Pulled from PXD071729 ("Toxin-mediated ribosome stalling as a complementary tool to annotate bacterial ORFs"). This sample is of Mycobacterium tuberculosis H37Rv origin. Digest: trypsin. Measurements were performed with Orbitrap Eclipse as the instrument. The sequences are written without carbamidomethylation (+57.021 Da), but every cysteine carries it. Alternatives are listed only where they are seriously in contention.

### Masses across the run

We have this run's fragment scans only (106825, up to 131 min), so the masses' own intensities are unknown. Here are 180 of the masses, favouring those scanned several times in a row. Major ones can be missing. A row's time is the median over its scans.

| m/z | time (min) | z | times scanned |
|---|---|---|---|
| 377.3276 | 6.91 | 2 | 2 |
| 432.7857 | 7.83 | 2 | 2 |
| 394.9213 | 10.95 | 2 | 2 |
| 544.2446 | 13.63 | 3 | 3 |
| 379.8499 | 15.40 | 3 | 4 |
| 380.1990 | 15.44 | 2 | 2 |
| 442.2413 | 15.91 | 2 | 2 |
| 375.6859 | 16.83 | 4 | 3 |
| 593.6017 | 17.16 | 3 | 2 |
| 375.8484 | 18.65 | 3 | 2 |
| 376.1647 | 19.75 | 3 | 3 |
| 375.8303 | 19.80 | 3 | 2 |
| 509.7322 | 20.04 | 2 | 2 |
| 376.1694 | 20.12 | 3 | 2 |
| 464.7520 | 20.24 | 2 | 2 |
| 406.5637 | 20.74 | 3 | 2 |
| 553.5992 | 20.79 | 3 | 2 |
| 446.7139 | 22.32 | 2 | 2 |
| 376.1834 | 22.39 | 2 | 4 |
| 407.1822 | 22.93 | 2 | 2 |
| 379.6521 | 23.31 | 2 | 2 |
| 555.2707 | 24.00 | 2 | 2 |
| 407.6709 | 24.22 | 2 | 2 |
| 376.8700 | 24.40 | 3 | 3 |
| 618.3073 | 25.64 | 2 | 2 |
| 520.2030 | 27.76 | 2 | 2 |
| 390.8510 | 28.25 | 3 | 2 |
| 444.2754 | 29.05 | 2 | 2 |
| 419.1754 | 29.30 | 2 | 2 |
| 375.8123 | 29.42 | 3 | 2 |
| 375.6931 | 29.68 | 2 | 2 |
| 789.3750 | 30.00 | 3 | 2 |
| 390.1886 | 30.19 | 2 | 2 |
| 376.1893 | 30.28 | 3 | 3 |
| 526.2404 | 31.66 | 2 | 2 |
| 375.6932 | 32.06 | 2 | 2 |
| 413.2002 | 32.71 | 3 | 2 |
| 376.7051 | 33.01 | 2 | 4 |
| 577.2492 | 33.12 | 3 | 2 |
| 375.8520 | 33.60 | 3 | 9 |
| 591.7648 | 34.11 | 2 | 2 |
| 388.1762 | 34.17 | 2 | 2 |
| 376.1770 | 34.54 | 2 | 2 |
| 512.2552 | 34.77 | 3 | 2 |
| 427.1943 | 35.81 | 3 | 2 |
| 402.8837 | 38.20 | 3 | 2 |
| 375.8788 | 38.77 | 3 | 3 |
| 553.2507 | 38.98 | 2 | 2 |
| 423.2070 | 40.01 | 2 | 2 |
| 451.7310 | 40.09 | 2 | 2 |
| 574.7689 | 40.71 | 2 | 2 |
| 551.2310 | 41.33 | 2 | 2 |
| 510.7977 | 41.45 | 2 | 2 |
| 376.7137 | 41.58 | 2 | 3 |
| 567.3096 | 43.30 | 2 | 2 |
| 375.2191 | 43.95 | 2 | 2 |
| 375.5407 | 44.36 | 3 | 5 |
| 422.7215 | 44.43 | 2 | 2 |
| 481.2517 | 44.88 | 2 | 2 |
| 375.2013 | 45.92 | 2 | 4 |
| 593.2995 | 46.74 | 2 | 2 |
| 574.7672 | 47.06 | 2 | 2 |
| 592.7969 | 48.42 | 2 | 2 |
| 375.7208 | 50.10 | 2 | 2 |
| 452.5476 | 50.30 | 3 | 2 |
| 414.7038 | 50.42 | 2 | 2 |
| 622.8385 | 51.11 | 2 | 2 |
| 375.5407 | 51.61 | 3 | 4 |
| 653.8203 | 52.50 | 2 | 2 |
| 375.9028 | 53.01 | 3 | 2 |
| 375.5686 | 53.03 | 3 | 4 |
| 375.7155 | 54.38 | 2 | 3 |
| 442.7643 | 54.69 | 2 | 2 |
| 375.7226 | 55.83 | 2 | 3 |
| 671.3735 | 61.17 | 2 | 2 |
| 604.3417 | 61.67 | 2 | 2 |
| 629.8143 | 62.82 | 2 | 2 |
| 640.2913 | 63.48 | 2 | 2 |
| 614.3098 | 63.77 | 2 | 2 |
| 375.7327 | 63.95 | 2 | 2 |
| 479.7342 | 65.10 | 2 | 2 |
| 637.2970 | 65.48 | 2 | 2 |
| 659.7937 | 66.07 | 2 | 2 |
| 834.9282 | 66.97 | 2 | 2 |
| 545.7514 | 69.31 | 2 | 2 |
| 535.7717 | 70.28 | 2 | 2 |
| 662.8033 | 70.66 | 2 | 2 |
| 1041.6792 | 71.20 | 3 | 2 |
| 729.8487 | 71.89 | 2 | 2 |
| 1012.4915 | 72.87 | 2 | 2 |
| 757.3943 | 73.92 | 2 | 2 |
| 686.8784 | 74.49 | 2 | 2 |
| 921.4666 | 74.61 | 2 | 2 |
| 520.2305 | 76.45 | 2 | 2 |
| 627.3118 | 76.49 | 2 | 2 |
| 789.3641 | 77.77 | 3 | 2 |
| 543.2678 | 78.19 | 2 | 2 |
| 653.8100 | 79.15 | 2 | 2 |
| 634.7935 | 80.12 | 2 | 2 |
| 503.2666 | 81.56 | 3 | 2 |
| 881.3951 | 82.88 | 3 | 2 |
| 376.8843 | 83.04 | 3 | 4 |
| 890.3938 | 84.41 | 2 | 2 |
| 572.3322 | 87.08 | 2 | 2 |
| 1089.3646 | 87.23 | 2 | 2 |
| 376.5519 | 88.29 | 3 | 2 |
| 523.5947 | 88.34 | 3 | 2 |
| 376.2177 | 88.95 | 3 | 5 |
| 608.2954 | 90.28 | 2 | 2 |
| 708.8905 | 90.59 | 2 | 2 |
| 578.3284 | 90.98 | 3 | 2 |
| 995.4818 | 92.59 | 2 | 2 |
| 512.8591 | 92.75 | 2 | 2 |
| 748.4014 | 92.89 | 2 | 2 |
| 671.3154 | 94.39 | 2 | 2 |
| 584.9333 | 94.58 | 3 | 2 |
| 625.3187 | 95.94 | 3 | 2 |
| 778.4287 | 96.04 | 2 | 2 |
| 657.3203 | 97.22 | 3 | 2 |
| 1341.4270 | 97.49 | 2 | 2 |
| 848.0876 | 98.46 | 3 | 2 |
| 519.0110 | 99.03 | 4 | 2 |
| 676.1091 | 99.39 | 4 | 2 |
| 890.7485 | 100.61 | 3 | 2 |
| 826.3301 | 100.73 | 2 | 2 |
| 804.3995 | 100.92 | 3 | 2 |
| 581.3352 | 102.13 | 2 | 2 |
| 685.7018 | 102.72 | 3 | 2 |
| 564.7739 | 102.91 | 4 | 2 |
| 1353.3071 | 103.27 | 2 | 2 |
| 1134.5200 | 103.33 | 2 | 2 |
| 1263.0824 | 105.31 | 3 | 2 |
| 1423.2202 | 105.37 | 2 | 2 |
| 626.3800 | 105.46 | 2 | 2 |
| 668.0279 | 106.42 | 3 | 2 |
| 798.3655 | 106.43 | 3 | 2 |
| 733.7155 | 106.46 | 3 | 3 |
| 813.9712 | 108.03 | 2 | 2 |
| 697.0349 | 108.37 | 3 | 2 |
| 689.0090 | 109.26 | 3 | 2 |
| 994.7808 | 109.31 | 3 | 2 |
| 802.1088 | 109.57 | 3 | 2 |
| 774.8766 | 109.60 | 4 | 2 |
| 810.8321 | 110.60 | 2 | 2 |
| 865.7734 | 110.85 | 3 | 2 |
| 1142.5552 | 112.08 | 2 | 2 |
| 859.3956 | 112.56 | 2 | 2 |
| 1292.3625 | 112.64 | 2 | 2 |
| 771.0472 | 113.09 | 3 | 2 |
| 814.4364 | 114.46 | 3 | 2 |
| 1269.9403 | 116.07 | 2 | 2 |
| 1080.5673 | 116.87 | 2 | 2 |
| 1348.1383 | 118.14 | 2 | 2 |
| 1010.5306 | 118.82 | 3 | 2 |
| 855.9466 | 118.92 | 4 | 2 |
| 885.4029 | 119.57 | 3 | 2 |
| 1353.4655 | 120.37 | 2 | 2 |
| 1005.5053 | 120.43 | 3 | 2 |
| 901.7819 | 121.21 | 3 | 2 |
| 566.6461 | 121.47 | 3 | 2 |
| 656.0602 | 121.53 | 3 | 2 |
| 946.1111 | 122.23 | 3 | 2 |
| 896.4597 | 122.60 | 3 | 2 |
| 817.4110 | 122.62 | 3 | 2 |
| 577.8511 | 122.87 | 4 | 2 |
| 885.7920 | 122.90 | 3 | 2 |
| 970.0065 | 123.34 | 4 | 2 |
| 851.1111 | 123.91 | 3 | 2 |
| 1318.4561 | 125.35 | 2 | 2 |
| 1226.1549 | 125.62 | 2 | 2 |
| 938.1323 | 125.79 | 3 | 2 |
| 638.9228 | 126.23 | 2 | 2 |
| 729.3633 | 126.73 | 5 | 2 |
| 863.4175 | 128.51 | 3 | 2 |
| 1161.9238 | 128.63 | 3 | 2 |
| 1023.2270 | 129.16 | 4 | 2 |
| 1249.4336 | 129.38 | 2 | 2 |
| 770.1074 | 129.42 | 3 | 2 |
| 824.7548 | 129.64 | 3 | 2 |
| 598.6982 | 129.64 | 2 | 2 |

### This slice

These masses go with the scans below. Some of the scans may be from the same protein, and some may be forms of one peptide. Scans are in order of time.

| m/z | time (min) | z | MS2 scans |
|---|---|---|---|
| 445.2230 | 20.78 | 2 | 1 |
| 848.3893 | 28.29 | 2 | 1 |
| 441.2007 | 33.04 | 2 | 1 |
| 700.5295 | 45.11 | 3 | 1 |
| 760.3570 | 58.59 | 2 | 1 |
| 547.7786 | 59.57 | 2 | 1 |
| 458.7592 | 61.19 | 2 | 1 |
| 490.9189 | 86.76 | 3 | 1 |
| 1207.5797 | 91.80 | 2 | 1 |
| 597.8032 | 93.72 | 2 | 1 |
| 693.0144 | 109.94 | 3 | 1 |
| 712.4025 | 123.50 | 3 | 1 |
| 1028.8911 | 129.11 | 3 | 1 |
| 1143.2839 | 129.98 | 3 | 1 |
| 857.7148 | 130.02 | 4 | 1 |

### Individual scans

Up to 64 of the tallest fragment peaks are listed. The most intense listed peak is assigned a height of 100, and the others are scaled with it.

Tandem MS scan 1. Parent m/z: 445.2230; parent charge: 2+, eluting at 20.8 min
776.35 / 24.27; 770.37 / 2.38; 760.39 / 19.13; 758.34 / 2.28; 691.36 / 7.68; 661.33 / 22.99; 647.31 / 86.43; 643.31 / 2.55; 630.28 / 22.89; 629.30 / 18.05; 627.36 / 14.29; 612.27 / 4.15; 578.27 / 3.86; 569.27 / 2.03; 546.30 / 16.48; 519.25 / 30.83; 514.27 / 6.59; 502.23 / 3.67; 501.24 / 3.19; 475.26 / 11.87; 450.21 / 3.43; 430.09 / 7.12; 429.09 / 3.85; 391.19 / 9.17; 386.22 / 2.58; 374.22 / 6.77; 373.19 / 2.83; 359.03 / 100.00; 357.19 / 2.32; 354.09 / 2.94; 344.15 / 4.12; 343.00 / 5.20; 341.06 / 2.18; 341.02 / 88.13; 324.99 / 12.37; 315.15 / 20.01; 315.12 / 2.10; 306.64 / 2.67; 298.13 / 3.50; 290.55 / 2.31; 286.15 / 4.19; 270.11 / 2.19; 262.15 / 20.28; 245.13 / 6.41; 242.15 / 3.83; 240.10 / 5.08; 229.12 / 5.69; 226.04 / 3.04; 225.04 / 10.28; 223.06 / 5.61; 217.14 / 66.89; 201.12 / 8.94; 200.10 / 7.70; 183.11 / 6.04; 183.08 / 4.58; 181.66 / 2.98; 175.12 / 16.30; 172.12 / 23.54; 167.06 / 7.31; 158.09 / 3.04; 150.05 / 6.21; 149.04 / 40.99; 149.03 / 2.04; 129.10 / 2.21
Assignment: LDDATAQR [near certain, 99%]
Annotated peaks: y1-NH3 at 158.09, y1 at 175.12, a2 at 201.12, b2 at 229.12, y2-NH3 at 286.15, b3 at 344.15, y3-NH3 at 357.19, y3 at 374.22, y4 at 475.26, y5 at 546.30, y6-H2O at 643.31, y6 at 661.33, y7-H2O at 758.34, y7 at 776.35
Looks chimeric with: MIQQESR/2 at m/z 446.22, with b2 at 245.13, y2 at 262.15, b3 at 373.19, y3 at 391.19, y4 at 519.25, y5 at 647.31, y6 at 760.39

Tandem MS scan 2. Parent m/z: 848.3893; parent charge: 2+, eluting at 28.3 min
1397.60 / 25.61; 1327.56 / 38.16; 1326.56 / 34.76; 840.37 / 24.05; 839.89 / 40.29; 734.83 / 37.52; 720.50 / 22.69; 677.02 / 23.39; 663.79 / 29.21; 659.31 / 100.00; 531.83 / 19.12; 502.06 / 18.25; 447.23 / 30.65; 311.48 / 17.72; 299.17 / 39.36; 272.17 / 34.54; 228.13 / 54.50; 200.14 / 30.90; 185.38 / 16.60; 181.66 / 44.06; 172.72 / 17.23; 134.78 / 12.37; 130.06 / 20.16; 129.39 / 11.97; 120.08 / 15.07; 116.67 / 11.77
Assignment: NLAAGTDEQHPDSQGR [very likely, 90%]
Annotated peaks: a2 at 200.14, b2 at 228.13, b3 at 299.17, y4 at 447.23, y6 at 659.31, y12++ at 663.79, y14++ at 734.83, y12 at 1326.56, y12 13C at 1327.56, y13 at 1397.60

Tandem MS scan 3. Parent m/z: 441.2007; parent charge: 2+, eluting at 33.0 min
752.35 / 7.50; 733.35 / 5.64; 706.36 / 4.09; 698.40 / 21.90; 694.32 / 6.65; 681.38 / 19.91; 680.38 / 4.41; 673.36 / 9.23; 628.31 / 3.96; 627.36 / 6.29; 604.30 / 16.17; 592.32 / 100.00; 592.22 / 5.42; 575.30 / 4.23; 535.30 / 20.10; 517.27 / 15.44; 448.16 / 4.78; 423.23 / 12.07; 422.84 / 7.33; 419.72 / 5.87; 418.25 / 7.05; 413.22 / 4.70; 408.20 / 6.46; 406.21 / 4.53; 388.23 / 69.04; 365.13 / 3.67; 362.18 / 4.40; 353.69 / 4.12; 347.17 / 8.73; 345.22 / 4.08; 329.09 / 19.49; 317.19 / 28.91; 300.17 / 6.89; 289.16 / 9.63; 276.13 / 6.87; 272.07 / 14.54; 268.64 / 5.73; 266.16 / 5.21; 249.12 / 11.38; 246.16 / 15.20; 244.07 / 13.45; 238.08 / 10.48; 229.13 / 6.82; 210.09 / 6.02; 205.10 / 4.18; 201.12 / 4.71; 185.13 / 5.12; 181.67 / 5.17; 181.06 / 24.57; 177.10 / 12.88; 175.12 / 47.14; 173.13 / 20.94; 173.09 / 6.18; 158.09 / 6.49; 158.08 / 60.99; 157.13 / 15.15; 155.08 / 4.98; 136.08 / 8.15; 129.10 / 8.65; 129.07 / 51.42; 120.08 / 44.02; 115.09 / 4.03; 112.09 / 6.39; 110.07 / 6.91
Assignment: ECGFAAAR [near certain, 99%]
Annotated peaks: immonium R-NH3 at 112.09, immonium F at 120.08, y1-NH3 at 158.09, y1 at 175.12, int GF-CO at 177.10, int GF at 205.10, y2-NH3 at 229.13, y2 at 246.16, b2-H2O at 272.07, int GFA at 276.13, y3-NH3 at 300.17, y3 at 317.19, b3-H2O at 329.09, int GFAA at 347.17, int CGF at 365.13, y4 at 388.23, y5 at 535.30, y6 at 592.32, y7 at 752.35

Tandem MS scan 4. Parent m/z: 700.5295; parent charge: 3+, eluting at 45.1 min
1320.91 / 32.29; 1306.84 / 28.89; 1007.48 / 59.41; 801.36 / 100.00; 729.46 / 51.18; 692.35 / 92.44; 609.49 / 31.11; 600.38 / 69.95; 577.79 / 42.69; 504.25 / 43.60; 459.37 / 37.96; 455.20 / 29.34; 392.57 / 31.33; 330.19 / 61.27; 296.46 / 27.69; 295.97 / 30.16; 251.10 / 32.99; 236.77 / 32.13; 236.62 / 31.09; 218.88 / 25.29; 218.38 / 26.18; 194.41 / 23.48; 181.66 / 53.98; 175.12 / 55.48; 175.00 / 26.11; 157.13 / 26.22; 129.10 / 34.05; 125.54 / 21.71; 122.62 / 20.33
Assignment: unidentified

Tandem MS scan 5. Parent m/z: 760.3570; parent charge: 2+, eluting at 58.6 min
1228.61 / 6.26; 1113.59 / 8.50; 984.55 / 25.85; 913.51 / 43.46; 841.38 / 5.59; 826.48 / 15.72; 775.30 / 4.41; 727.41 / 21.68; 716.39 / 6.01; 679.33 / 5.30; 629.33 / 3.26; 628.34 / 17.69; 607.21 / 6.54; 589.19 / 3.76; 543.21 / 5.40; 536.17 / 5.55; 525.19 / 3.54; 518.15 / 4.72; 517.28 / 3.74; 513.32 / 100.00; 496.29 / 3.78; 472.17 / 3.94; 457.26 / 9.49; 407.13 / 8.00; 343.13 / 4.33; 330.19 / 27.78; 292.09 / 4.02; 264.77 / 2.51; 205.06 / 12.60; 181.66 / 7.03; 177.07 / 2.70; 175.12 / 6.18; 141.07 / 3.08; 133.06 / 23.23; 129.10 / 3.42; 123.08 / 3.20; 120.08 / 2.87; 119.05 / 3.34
Assignment: M(ox)GSDEASVVDPQLR [near certain, 99%]
Annotated peaks: b2-CH4SO at 141.07, y1 at 175.12, a2 at 177.07, b2 at 205.06, b3 at 292.09, b4-CH4SO at 343.13, b4 at 407.13, y8++ at 457.26, b5-CH4SO at 472.17, y4-NH3 at 496.29, y4 at 513.32, b5-H2O at 518.15, b5 at 536.17, b6-CH4SO at 543.21, b6-H2O at 589.19, b6 at 607.21, y5 at 628.34, y6 at 727.41, b8-H2O at 775.30, y7 at 826.48, y8 at 913.51, y9 at 984.55, y10 at 1113.59, y11 at 1228.61

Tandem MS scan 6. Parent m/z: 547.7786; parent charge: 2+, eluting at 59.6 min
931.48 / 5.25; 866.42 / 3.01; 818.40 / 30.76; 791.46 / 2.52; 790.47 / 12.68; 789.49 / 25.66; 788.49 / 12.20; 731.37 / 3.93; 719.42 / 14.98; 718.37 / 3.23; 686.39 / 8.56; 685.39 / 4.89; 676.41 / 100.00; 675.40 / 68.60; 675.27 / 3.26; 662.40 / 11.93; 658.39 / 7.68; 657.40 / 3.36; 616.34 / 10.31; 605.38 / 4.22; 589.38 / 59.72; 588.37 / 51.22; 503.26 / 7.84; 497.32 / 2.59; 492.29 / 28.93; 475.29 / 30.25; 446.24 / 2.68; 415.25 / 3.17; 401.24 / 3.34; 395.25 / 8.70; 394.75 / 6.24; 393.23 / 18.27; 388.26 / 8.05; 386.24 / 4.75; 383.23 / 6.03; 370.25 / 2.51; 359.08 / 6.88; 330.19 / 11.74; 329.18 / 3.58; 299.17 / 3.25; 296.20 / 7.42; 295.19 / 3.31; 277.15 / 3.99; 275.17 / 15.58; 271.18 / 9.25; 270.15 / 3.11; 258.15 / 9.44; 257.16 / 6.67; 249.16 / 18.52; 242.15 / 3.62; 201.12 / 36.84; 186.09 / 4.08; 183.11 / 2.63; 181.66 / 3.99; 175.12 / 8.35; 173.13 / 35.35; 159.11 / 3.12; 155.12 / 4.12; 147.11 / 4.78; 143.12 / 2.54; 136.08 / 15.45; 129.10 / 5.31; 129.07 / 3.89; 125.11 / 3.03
Assignment: YLSDLGGVDR [very likely, 90%]
Annotated peaks: immonium Y at 136.08, y1 at 175.12, a2 at 249.16, b2 at 277.15, y4 at 446.24, y5 at 503.26, y6 at 616.34, y7 at 731.37, y8 at 818.40, y9 at 931.48

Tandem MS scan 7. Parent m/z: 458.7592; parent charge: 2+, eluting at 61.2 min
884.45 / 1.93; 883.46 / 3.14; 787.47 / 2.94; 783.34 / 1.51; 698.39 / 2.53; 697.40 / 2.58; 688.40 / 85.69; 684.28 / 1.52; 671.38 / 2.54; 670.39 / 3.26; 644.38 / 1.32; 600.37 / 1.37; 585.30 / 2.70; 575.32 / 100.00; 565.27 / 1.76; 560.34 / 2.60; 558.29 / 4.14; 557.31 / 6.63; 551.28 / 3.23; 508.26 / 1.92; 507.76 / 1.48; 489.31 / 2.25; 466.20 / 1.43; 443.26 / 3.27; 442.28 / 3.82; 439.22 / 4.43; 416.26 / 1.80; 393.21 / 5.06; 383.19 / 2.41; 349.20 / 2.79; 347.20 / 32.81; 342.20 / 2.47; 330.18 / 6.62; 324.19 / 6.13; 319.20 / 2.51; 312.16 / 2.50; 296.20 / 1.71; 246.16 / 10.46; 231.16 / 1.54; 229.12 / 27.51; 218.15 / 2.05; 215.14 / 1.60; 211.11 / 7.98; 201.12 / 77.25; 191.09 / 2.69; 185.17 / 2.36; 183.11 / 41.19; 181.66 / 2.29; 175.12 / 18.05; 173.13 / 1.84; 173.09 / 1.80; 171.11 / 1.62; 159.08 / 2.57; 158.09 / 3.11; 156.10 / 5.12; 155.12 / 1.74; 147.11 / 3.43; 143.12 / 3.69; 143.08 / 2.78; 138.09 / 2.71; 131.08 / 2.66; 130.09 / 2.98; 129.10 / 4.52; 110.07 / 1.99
Assignment: EVLDLTAR [near certain, 99%]
Annotated peaks: y1-NH3 at 158.09, int TA at 173.09, y1 at 175.12, a2 at 201.12, b2-H2O at 211.11, int LT at 215.14, b2 at 229.12, y2 at 246.16, b3-H2O at 324.19, y3-NH3 at 330.18, b3 at 342.20, y3 at 347.20, b4-H2O at 439.22, y4-H2O at 442.28, y4-NH3 at 443.26, y5-H2O at 557.31, y5-NH3 at 558.29, y5 at 575.32, y6-H2O at 670.39, y6-NH3 at 671.38, y6 at 688.40, y7 at 787.47
Looks chimeric with: TGLSMGEHAAVTAK/3 at m/z 458.23, with y1 at 147.11, b2 at 159.08, y2 at 218.15, y3 at 319.20, y5 at 489.31, y6 at 560.34, y7 at 697.40, y9 at 883.46

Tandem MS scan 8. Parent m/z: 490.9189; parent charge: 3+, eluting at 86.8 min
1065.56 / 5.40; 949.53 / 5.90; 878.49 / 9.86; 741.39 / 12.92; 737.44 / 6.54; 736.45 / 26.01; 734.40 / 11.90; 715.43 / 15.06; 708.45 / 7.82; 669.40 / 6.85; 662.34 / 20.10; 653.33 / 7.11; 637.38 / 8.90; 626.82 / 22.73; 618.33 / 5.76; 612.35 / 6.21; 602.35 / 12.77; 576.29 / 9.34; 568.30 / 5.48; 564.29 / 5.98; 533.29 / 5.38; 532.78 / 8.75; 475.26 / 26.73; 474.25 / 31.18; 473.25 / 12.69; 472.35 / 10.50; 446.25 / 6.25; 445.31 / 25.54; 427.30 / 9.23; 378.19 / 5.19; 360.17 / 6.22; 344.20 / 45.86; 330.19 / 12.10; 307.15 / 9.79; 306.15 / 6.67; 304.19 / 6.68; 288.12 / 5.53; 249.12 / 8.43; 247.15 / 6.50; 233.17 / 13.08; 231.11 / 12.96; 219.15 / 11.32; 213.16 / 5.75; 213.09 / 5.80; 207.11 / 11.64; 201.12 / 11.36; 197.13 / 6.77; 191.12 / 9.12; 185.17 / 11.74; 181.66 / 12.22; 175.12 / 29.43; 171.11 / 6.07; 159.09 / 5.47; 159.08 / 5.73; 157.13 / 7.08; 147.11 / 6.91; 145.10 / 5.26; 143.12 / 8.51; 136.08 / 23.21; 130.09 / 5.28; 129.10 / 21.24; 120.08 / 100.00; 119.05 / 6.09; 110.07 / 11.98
Assignment: FSTADAYLKPAMR [near certain, 98%]
Annotated peaks: immonium F at 120.08, immonium Y at 136.08, y1 at 175.12, a2 at 207.11, y3-NH3 at 360.17, y4 at 474.25, y8++ at 475.26, y9++ at 532.78, y10++ at 568.30, y5 at 602.35, y12-H2O++ at 653.33, y12++ at 662.34, y6 at 715.43, y7 at 878.49, y8 at 949.53

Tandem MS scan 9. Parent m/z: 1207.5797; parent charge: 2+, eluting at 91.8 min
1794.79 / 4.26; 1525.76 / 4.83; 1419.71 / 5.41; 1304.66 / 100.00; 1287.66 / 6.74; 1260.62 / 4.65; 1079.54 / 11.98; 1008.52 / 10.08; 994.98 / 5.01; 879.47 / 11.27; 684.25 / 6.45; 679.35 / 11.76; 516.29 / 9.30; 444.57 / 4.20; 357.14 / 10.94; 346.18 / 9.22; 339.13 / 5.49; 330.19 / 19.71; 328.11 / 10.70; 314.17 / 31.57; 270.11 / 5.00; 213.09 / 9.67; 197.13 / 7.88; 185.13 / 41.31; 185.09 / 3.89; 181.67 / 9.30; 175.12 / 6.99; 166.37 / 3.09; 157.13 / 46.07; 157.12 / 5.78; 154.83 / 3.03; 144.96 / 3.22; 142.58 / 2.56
Assignment: AIEIPDGSPDDPGAAETVYGLGNR [very likely, 90%]
Annotated peaks: a2 at 157.13, y1 at 175.12, int SP at 185.09, b2 at 185.13, int PD at 213.09, int PDG at 270.11, b3 at 314.17, int PDD at 328.11, y3 at 346.18, int PDGS at 357.14, y5 at 516.29, y6 at 679.35, y8 at 879.47, y9 at 1008.52, y10 at 1079.54, y13 at 1304.66

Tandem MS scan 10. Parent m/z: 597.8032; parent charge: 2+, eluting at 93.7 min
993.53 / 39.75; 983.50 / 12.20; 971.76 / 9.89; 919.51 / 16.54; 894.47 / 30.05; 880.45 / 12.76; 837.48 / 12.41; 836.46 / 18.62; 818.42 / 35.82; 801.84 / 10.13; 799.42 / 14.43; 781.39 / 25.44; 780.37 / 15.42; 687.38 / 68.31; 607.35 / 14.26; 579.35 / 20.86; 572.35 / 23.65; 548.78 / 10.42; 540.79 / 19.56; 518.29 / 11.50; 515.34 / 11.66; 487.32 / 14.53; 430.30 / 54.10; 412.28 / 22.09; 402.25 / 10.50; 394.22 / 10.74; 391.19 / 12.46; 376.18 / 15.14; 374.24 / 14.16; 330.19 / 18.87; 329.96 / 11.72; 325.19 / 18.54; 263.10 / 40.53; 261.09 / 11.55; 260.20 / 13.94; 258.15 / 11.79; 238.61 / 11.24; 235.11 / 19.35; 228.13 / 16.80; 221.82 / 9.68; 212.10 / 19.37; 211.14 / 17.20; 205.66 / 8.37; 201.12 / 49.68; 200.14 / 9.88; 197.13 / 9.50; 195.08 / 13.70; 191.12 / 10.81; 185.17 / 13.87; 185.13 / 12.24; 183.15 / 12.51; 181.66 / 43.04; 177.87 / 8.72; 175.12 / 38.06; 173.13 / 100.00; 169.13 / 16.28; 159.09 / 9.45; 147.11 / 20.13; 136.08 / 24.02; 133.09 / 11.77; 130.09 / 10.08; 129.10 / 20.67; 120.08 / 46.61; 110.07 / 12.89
Assignment: NPM(ox)WYLNLK [very likely, 90%]
Annotated peaks: y1-H2O at 129.10, y1-NH3 at 130.09, immonium Y at 136.08, y1 at 147.11, immonium W at 159.09, b2-NH3 at 195.08, b2 at 212.10, y2 at 260.20, y3 at 374.24, y4 at 487.32, y8++ at 540.79, y6 at 836.46, y7-CH4SO at 919.51, y7 at 983.50

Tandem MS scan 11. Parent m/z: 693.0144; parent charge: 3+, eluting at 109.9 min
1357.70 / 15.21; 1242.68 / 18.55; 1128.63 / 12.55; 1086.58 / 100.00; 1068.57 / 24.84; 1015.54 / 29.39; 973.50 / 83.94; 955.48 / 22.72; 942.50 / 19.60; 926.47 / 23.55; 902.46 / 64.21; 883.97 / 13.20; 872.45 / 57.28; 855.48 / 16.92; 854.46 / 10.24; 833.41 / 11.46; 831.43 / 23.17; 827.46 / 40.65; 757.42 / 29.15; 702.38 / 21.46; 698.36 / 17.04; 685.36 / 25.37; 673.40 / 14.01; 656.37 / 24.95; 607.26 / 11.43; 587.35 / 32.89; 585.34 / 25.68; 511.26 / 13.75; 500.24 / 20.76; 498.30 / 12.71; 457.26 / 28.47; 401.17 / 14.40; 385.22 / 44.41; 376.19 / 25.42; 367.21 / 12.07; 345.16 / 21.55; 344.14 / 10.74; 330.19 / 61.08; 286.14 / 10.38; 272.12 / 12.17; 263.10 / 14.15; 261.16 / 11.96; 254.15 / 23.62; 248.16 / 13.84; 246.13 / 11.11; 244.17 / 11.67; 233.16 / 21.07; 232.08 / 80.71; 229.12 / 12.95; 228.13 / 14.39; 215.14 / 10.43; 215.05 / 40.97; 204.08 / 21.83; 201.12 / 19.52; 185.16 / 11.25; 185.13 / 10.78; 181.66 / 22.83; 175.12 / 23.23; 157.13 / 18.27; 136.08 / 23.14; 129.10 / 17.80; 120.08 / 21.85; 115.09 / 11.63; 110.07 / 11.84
Assignment: ACLFDLDGVLTDTASLHTK [near certain, 99%]
Annotated peaks: immonium H at 110.07, immonium F at 120.08, y1-H2O at 129.10, int SL at 201.12, a2 at 204.08, int LT at 215.14, int DL at 229.12, b2 at 232.08, int LF-CO at 233.16, y2 at 248.16, int LF at 261.16, int FD at 263.10, int DGV at 272.12, int LDG at 286.14, int DLD at 344.14, b3 at 345.16, y3-H2O at 367.21, int LFD at 376.19, y3 at 385.22, int DLDG at 401.17, y4 at 498.30, y5 at 585.34, b5 at 607.26, y6 at 656.37, y7 at 757.42, y8 at 872.45, y9-H2O at 955.48, y9 at 973.50, y10-H2O at 1068.57, y10 at 1086.58, y12 at 1242.68, y13 at 1357.70
Looks chimeric with: ALQPGGLADQLLAEDGLIER/3 at m/z 693.71, with y1 at 175.12, b2 at 185.13, y5 at 587.35, y6 at 702.38, y7 at 831.43, y8 at 902.46, y9 at 1015.54, y10 at 1128.63

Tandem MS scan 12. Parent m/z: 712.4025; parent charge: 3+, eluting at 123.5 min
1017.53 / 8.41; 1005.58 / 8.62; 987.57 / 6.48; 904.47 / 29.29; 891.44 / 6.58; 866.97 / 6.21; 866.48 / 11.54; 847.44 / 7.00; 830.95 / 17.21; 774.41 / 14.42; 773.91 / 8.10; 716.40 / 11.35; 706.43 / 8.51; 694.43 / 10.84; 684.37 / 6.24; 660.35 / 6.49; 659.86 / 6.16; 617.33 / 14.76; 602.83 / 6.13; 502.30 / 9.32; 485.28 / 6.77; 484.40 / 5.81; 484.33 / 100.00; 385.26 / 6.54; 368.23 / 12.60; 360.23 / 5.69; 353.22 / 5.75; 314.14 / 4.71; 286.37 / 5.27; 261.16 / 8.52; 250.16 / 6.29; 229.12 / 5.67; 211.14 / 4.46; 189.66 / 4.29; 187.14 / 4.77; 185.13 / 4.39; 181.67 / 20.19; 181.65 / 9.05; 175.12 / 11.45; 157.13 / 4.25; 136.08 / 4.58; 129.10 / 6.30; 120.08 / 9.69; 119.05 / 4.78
Assignment: GVSIVHLPTTLLGMVDAAVGGK [very likely, 90%]
Annotated peaks: a2 at 129.10, y3 at 261.16, y4 at 360.23, y6-NH3 at 485.28, y6 at 502.30, y7 at 617.33, b7 at 706.43, y8 at 716.40, y9 at 847.44, y10 at 904.47, b10-H2O at 987.57, b10 at 1005.58, y11 at 1017.53

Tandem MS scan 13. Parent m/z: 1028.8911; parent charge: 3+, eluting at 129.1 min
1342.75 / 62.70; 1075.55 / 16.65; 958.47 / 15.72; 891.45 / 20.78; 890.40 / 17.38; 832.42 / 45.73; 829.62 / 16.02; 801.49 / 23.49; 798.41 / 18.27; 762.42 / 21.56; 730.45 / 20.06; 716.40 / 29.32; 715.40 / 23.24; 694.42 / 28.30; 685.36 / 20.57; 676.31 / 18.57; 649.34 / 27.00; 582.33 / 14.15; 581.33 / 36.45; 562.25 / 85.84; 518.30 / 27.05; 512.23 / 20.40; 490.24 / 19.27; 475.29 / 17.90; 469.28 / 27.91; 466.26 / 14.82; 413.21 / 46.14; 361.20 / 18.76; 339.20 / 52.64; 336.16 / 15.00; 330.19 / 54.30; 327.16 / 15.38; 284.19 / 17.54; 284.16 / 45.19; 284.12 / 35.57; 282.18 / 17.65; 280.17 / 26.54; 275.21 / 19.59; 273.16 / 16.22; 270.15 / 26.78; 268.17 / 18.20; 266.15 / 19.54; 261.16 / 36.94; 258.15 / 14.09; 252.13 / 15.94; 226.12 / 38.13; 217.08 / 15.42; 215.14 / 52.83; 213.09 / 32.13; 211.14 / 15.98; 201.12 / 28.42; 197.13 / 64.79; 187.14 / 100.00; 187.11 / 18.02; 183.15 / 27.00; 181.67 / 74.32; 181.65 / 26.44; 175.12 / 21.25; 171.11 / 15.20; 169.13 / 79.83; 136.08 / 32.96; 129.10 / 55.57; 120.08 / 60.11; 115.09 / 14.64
Assignment: TILSSLGLPVSYDPDALPQLLEIMAGDKK [very likely, 90%]
Annotated peaks: y1-H2O at 129.10, immonium Y at 136.08, y3-NH3++ at 187.11, a2 at 187.14, b2-H2O at 197.13, b2 at 215.14, int SLG at 258.15, int PVS-H2O at 266.15, int GLP at 268.17, y2 at 275.21, int ALP at 282.18, int PDA at 284.12, int PVS at 284.16, int LPQ at 339.20, y5 at 518.30, int PVSYD at 562.25, int PQLLE at 581.33, y6 at 649.34, int PQLLEI at 694.42, y7 at 762.42, y12 at 1342.75

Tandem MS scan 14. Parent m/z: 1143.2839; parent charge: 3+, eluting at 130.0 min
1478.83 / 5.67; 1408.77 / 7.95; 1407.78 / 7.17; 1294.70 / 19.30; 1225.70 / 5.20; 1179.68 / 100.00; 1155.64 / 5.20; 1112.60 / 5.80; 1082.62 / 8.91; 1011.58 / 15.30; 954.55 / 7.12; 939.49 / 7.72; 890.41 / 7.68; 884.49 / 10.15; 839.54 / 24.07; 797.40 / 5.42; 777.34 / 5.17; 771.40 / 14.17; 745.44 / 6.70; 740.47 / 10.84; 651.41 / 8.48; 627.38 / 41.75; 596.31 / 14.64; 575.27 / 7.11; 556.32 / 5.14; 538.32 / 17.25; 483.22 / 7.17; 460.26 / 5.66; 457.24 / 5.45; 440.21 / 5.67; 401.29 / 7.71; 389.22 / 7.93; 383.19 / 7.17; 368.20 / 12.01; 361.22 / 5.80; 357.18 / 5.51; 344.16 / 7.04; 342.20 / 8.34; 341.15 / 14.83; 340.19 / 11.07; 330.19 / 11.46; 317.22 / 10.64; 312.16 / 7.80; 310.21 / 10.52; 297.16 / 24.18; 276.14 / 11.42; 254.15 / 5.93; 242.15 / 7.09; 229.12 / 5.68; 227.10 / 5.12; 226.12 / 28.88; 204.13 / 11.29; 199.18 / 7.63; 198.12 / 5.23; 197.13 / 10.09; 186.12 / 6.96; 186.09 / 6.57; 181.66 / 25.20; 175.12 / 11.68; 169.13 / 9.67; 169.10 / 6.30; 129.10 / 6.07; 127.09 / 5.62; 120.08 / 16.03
Assignment: AGFIADPVILDLIEADPQAALDPAGDVLPELIR [near certain, 99%]
Annotated peaks: immonium F at 120.08, int PA at 169.10, int PV-CO at 169.13, y1 at 175.12, int PV at 197.13, int PQ-CO at 198.12, int PQ at 226.12, int PE at 227.10, int LD at 229.12, b3 at 276.14, int PQA at 297.16, int PVI at 310.21, int DPV at 312.16, int DPQ at 341.15, int ILD at 342.20, a4 at 361.22, int PQAA at 368.20, int ADPV at 383.19, b4 at 389.22, y3 at 401.29, b5 at 460.26, int PVILD at 538.32, int PQAALD at 596.31, y5 at 627.38, int PVILDL at 651.41, y6 at 740.47, b8 at 771.40, y7 at 839.54, b9 at 884.49, y8 at 954.55, y9 at 1011.58, y10 at 1082.62, b11 at 1112.60, y11 at 1179.68, b12 at 1225.70, y12 at 1294.70, y13 at 1407.78, y13 13C at 1408.77, y14 at 1478.83

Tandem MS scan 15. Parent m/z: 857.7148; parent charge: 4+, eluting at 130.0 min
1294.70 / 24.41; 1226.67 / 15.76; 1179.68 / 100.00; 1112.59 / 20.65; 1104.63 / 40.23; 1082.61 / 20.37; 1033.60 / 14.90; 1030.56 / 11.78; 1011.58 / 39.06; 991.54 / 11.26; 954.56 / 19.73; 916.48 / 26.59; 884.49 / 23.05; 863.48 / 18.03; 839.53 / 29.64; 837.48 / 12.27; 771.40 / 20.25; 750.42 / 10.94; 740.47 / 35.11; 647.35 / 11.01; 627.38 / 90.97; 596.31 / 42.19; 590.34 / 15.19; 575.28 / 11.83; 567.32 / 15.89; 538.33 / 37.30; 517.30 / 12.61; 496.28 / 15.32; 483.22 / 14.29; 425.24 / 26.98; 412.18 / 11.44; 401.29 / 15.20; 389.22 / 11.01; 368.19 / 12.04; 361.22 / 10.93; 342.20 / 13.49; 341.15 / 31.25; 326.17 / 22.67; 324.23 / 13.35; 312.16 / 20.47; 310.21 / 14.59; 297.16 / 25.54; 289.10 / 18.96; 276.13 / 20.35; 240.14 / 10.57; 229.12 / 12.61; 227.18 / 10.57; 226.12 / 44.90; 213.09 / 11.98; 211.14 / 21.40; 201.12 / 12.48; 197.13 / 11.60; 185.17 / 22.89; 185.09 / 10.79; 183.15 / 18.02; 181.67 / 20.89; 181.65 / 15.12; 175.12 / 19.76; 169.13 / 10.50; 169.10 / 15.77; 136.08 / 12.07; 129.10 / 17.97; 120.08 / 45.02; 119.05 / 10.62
The same neutral mass as scan 14, in a different charge state and at about the same time. Shared peaks include that scan's y5, y6, y7, y8, y9, y10, y11 and y12.
Assignment: AGFIADPVILDLIEADPQAALDPAGDVLPELIR [near certain, 99%]
Annotated peaks: immonium F at 120.08, int PA at 169.10, int PV-CO at 169.13, y1 at 175.12, int LP-CO at 183.15, int DP-CO at 185.09, int PV at 197.13, int LD-CO at 201.12, int LP at 211.14, int DP at 213.09, int PQ at 226.12, int IL at 227.18, int LD at 229.12, b3 at 276.13, int PQA at 297.16, int PVI at 310.21, int DPV at 312.16, int LDP at 326.17, int DPQ at 341.15, int ILD at 342.20, a4 at 361.22, int PQAA at 368.19, b4 at 389.22, y3 at 401.29, int ADPQ at 412.18, int DPVI at 425.24, int PVILD at 538.33, b6 at 575.28, y11++ at 590.34, int PQAALD at 596.31, y5 at 627.38, y6 at 740.47, b8 at 771.40, y7 at 839.53, b9 at 884.49, y8 at 954.56, y9 at 1011.58, y10 at 1082.61, y11 at 1179.68, y12 at 1294.70

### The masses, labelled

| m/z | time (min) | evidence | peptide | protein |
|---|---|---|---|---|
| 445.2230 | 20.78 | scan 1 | LDDATAQR | aroB |
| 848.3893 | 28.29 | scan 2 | NLAAGTDEQHPDSQGR | mraZ |
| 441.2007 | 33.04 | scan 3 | ECGFAAAR | Rv1279 |
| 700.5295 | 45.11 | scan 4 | unknown | - |
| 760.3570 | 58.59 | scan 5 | M(ox)GSDEASVVDPQLR | Rv1279 |
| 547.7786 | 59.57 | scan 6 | YLSDLGGVDR | Rv1279 |
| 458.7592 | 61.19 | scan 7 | EVLDLTAR | ddn |
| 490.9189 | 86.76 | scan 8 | FSTADAYLKPAMR | Rv1279 |
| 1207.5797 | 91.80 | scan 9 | AIEIPDGSPDDPGAAETVYGLGNR | Rv3400 |
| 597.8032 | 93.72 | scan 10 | NPM(ox)WYLNLK | ddn |
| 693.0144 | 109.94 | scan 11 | ACLFDLDGVLTDTASLHTK | Rv3400 |
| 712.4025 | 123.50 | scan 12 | GVSIVHLPTTLLGMVDAAVGGK | aroB |
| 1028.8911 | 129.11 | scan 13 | TILSSLGLPVSYDPDALPQLLEIMAGDKK | aroB |
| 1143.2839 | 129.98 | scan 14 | AGFIADPVILDLIEADPQAALDPAGDVLPELIR | aroB |
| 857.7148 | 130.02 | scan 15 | AGFIADPVILDLIEADPQAALDPAGDVLPELIR | aroB |

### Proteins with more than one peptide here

- Scans 1, 12, 13, 14 and 15: 4 peptides of 3-dehydroquinate synthase (aroB, P9WPX9). These scans cover residues 123-144, 190-222, 286-293 and 296-324 of its 362 residues.
- Scans 3, 5, 6 and 8: 4 peptides of Uncharacterized GMC-type oxidoreductase Rv1279 (Rv1279, P9WMV5). These scans cover residues 168-175, 197-209, 406-415 and 475-488 of its 528 residues.
- Scans 7 and 10: 2 peptides of Deazaflavin-dependent nitroreductase (ddn, P9WP15). These scans cover residues 85-93 and 105-112 of its 151 residues.
- Scans 9 and 11: 2 peptides of Beta-phosphoglucomutase (Rv3400, P9WKZ7). These scans cover residues 25-43 and 94-117 of its 262 residues.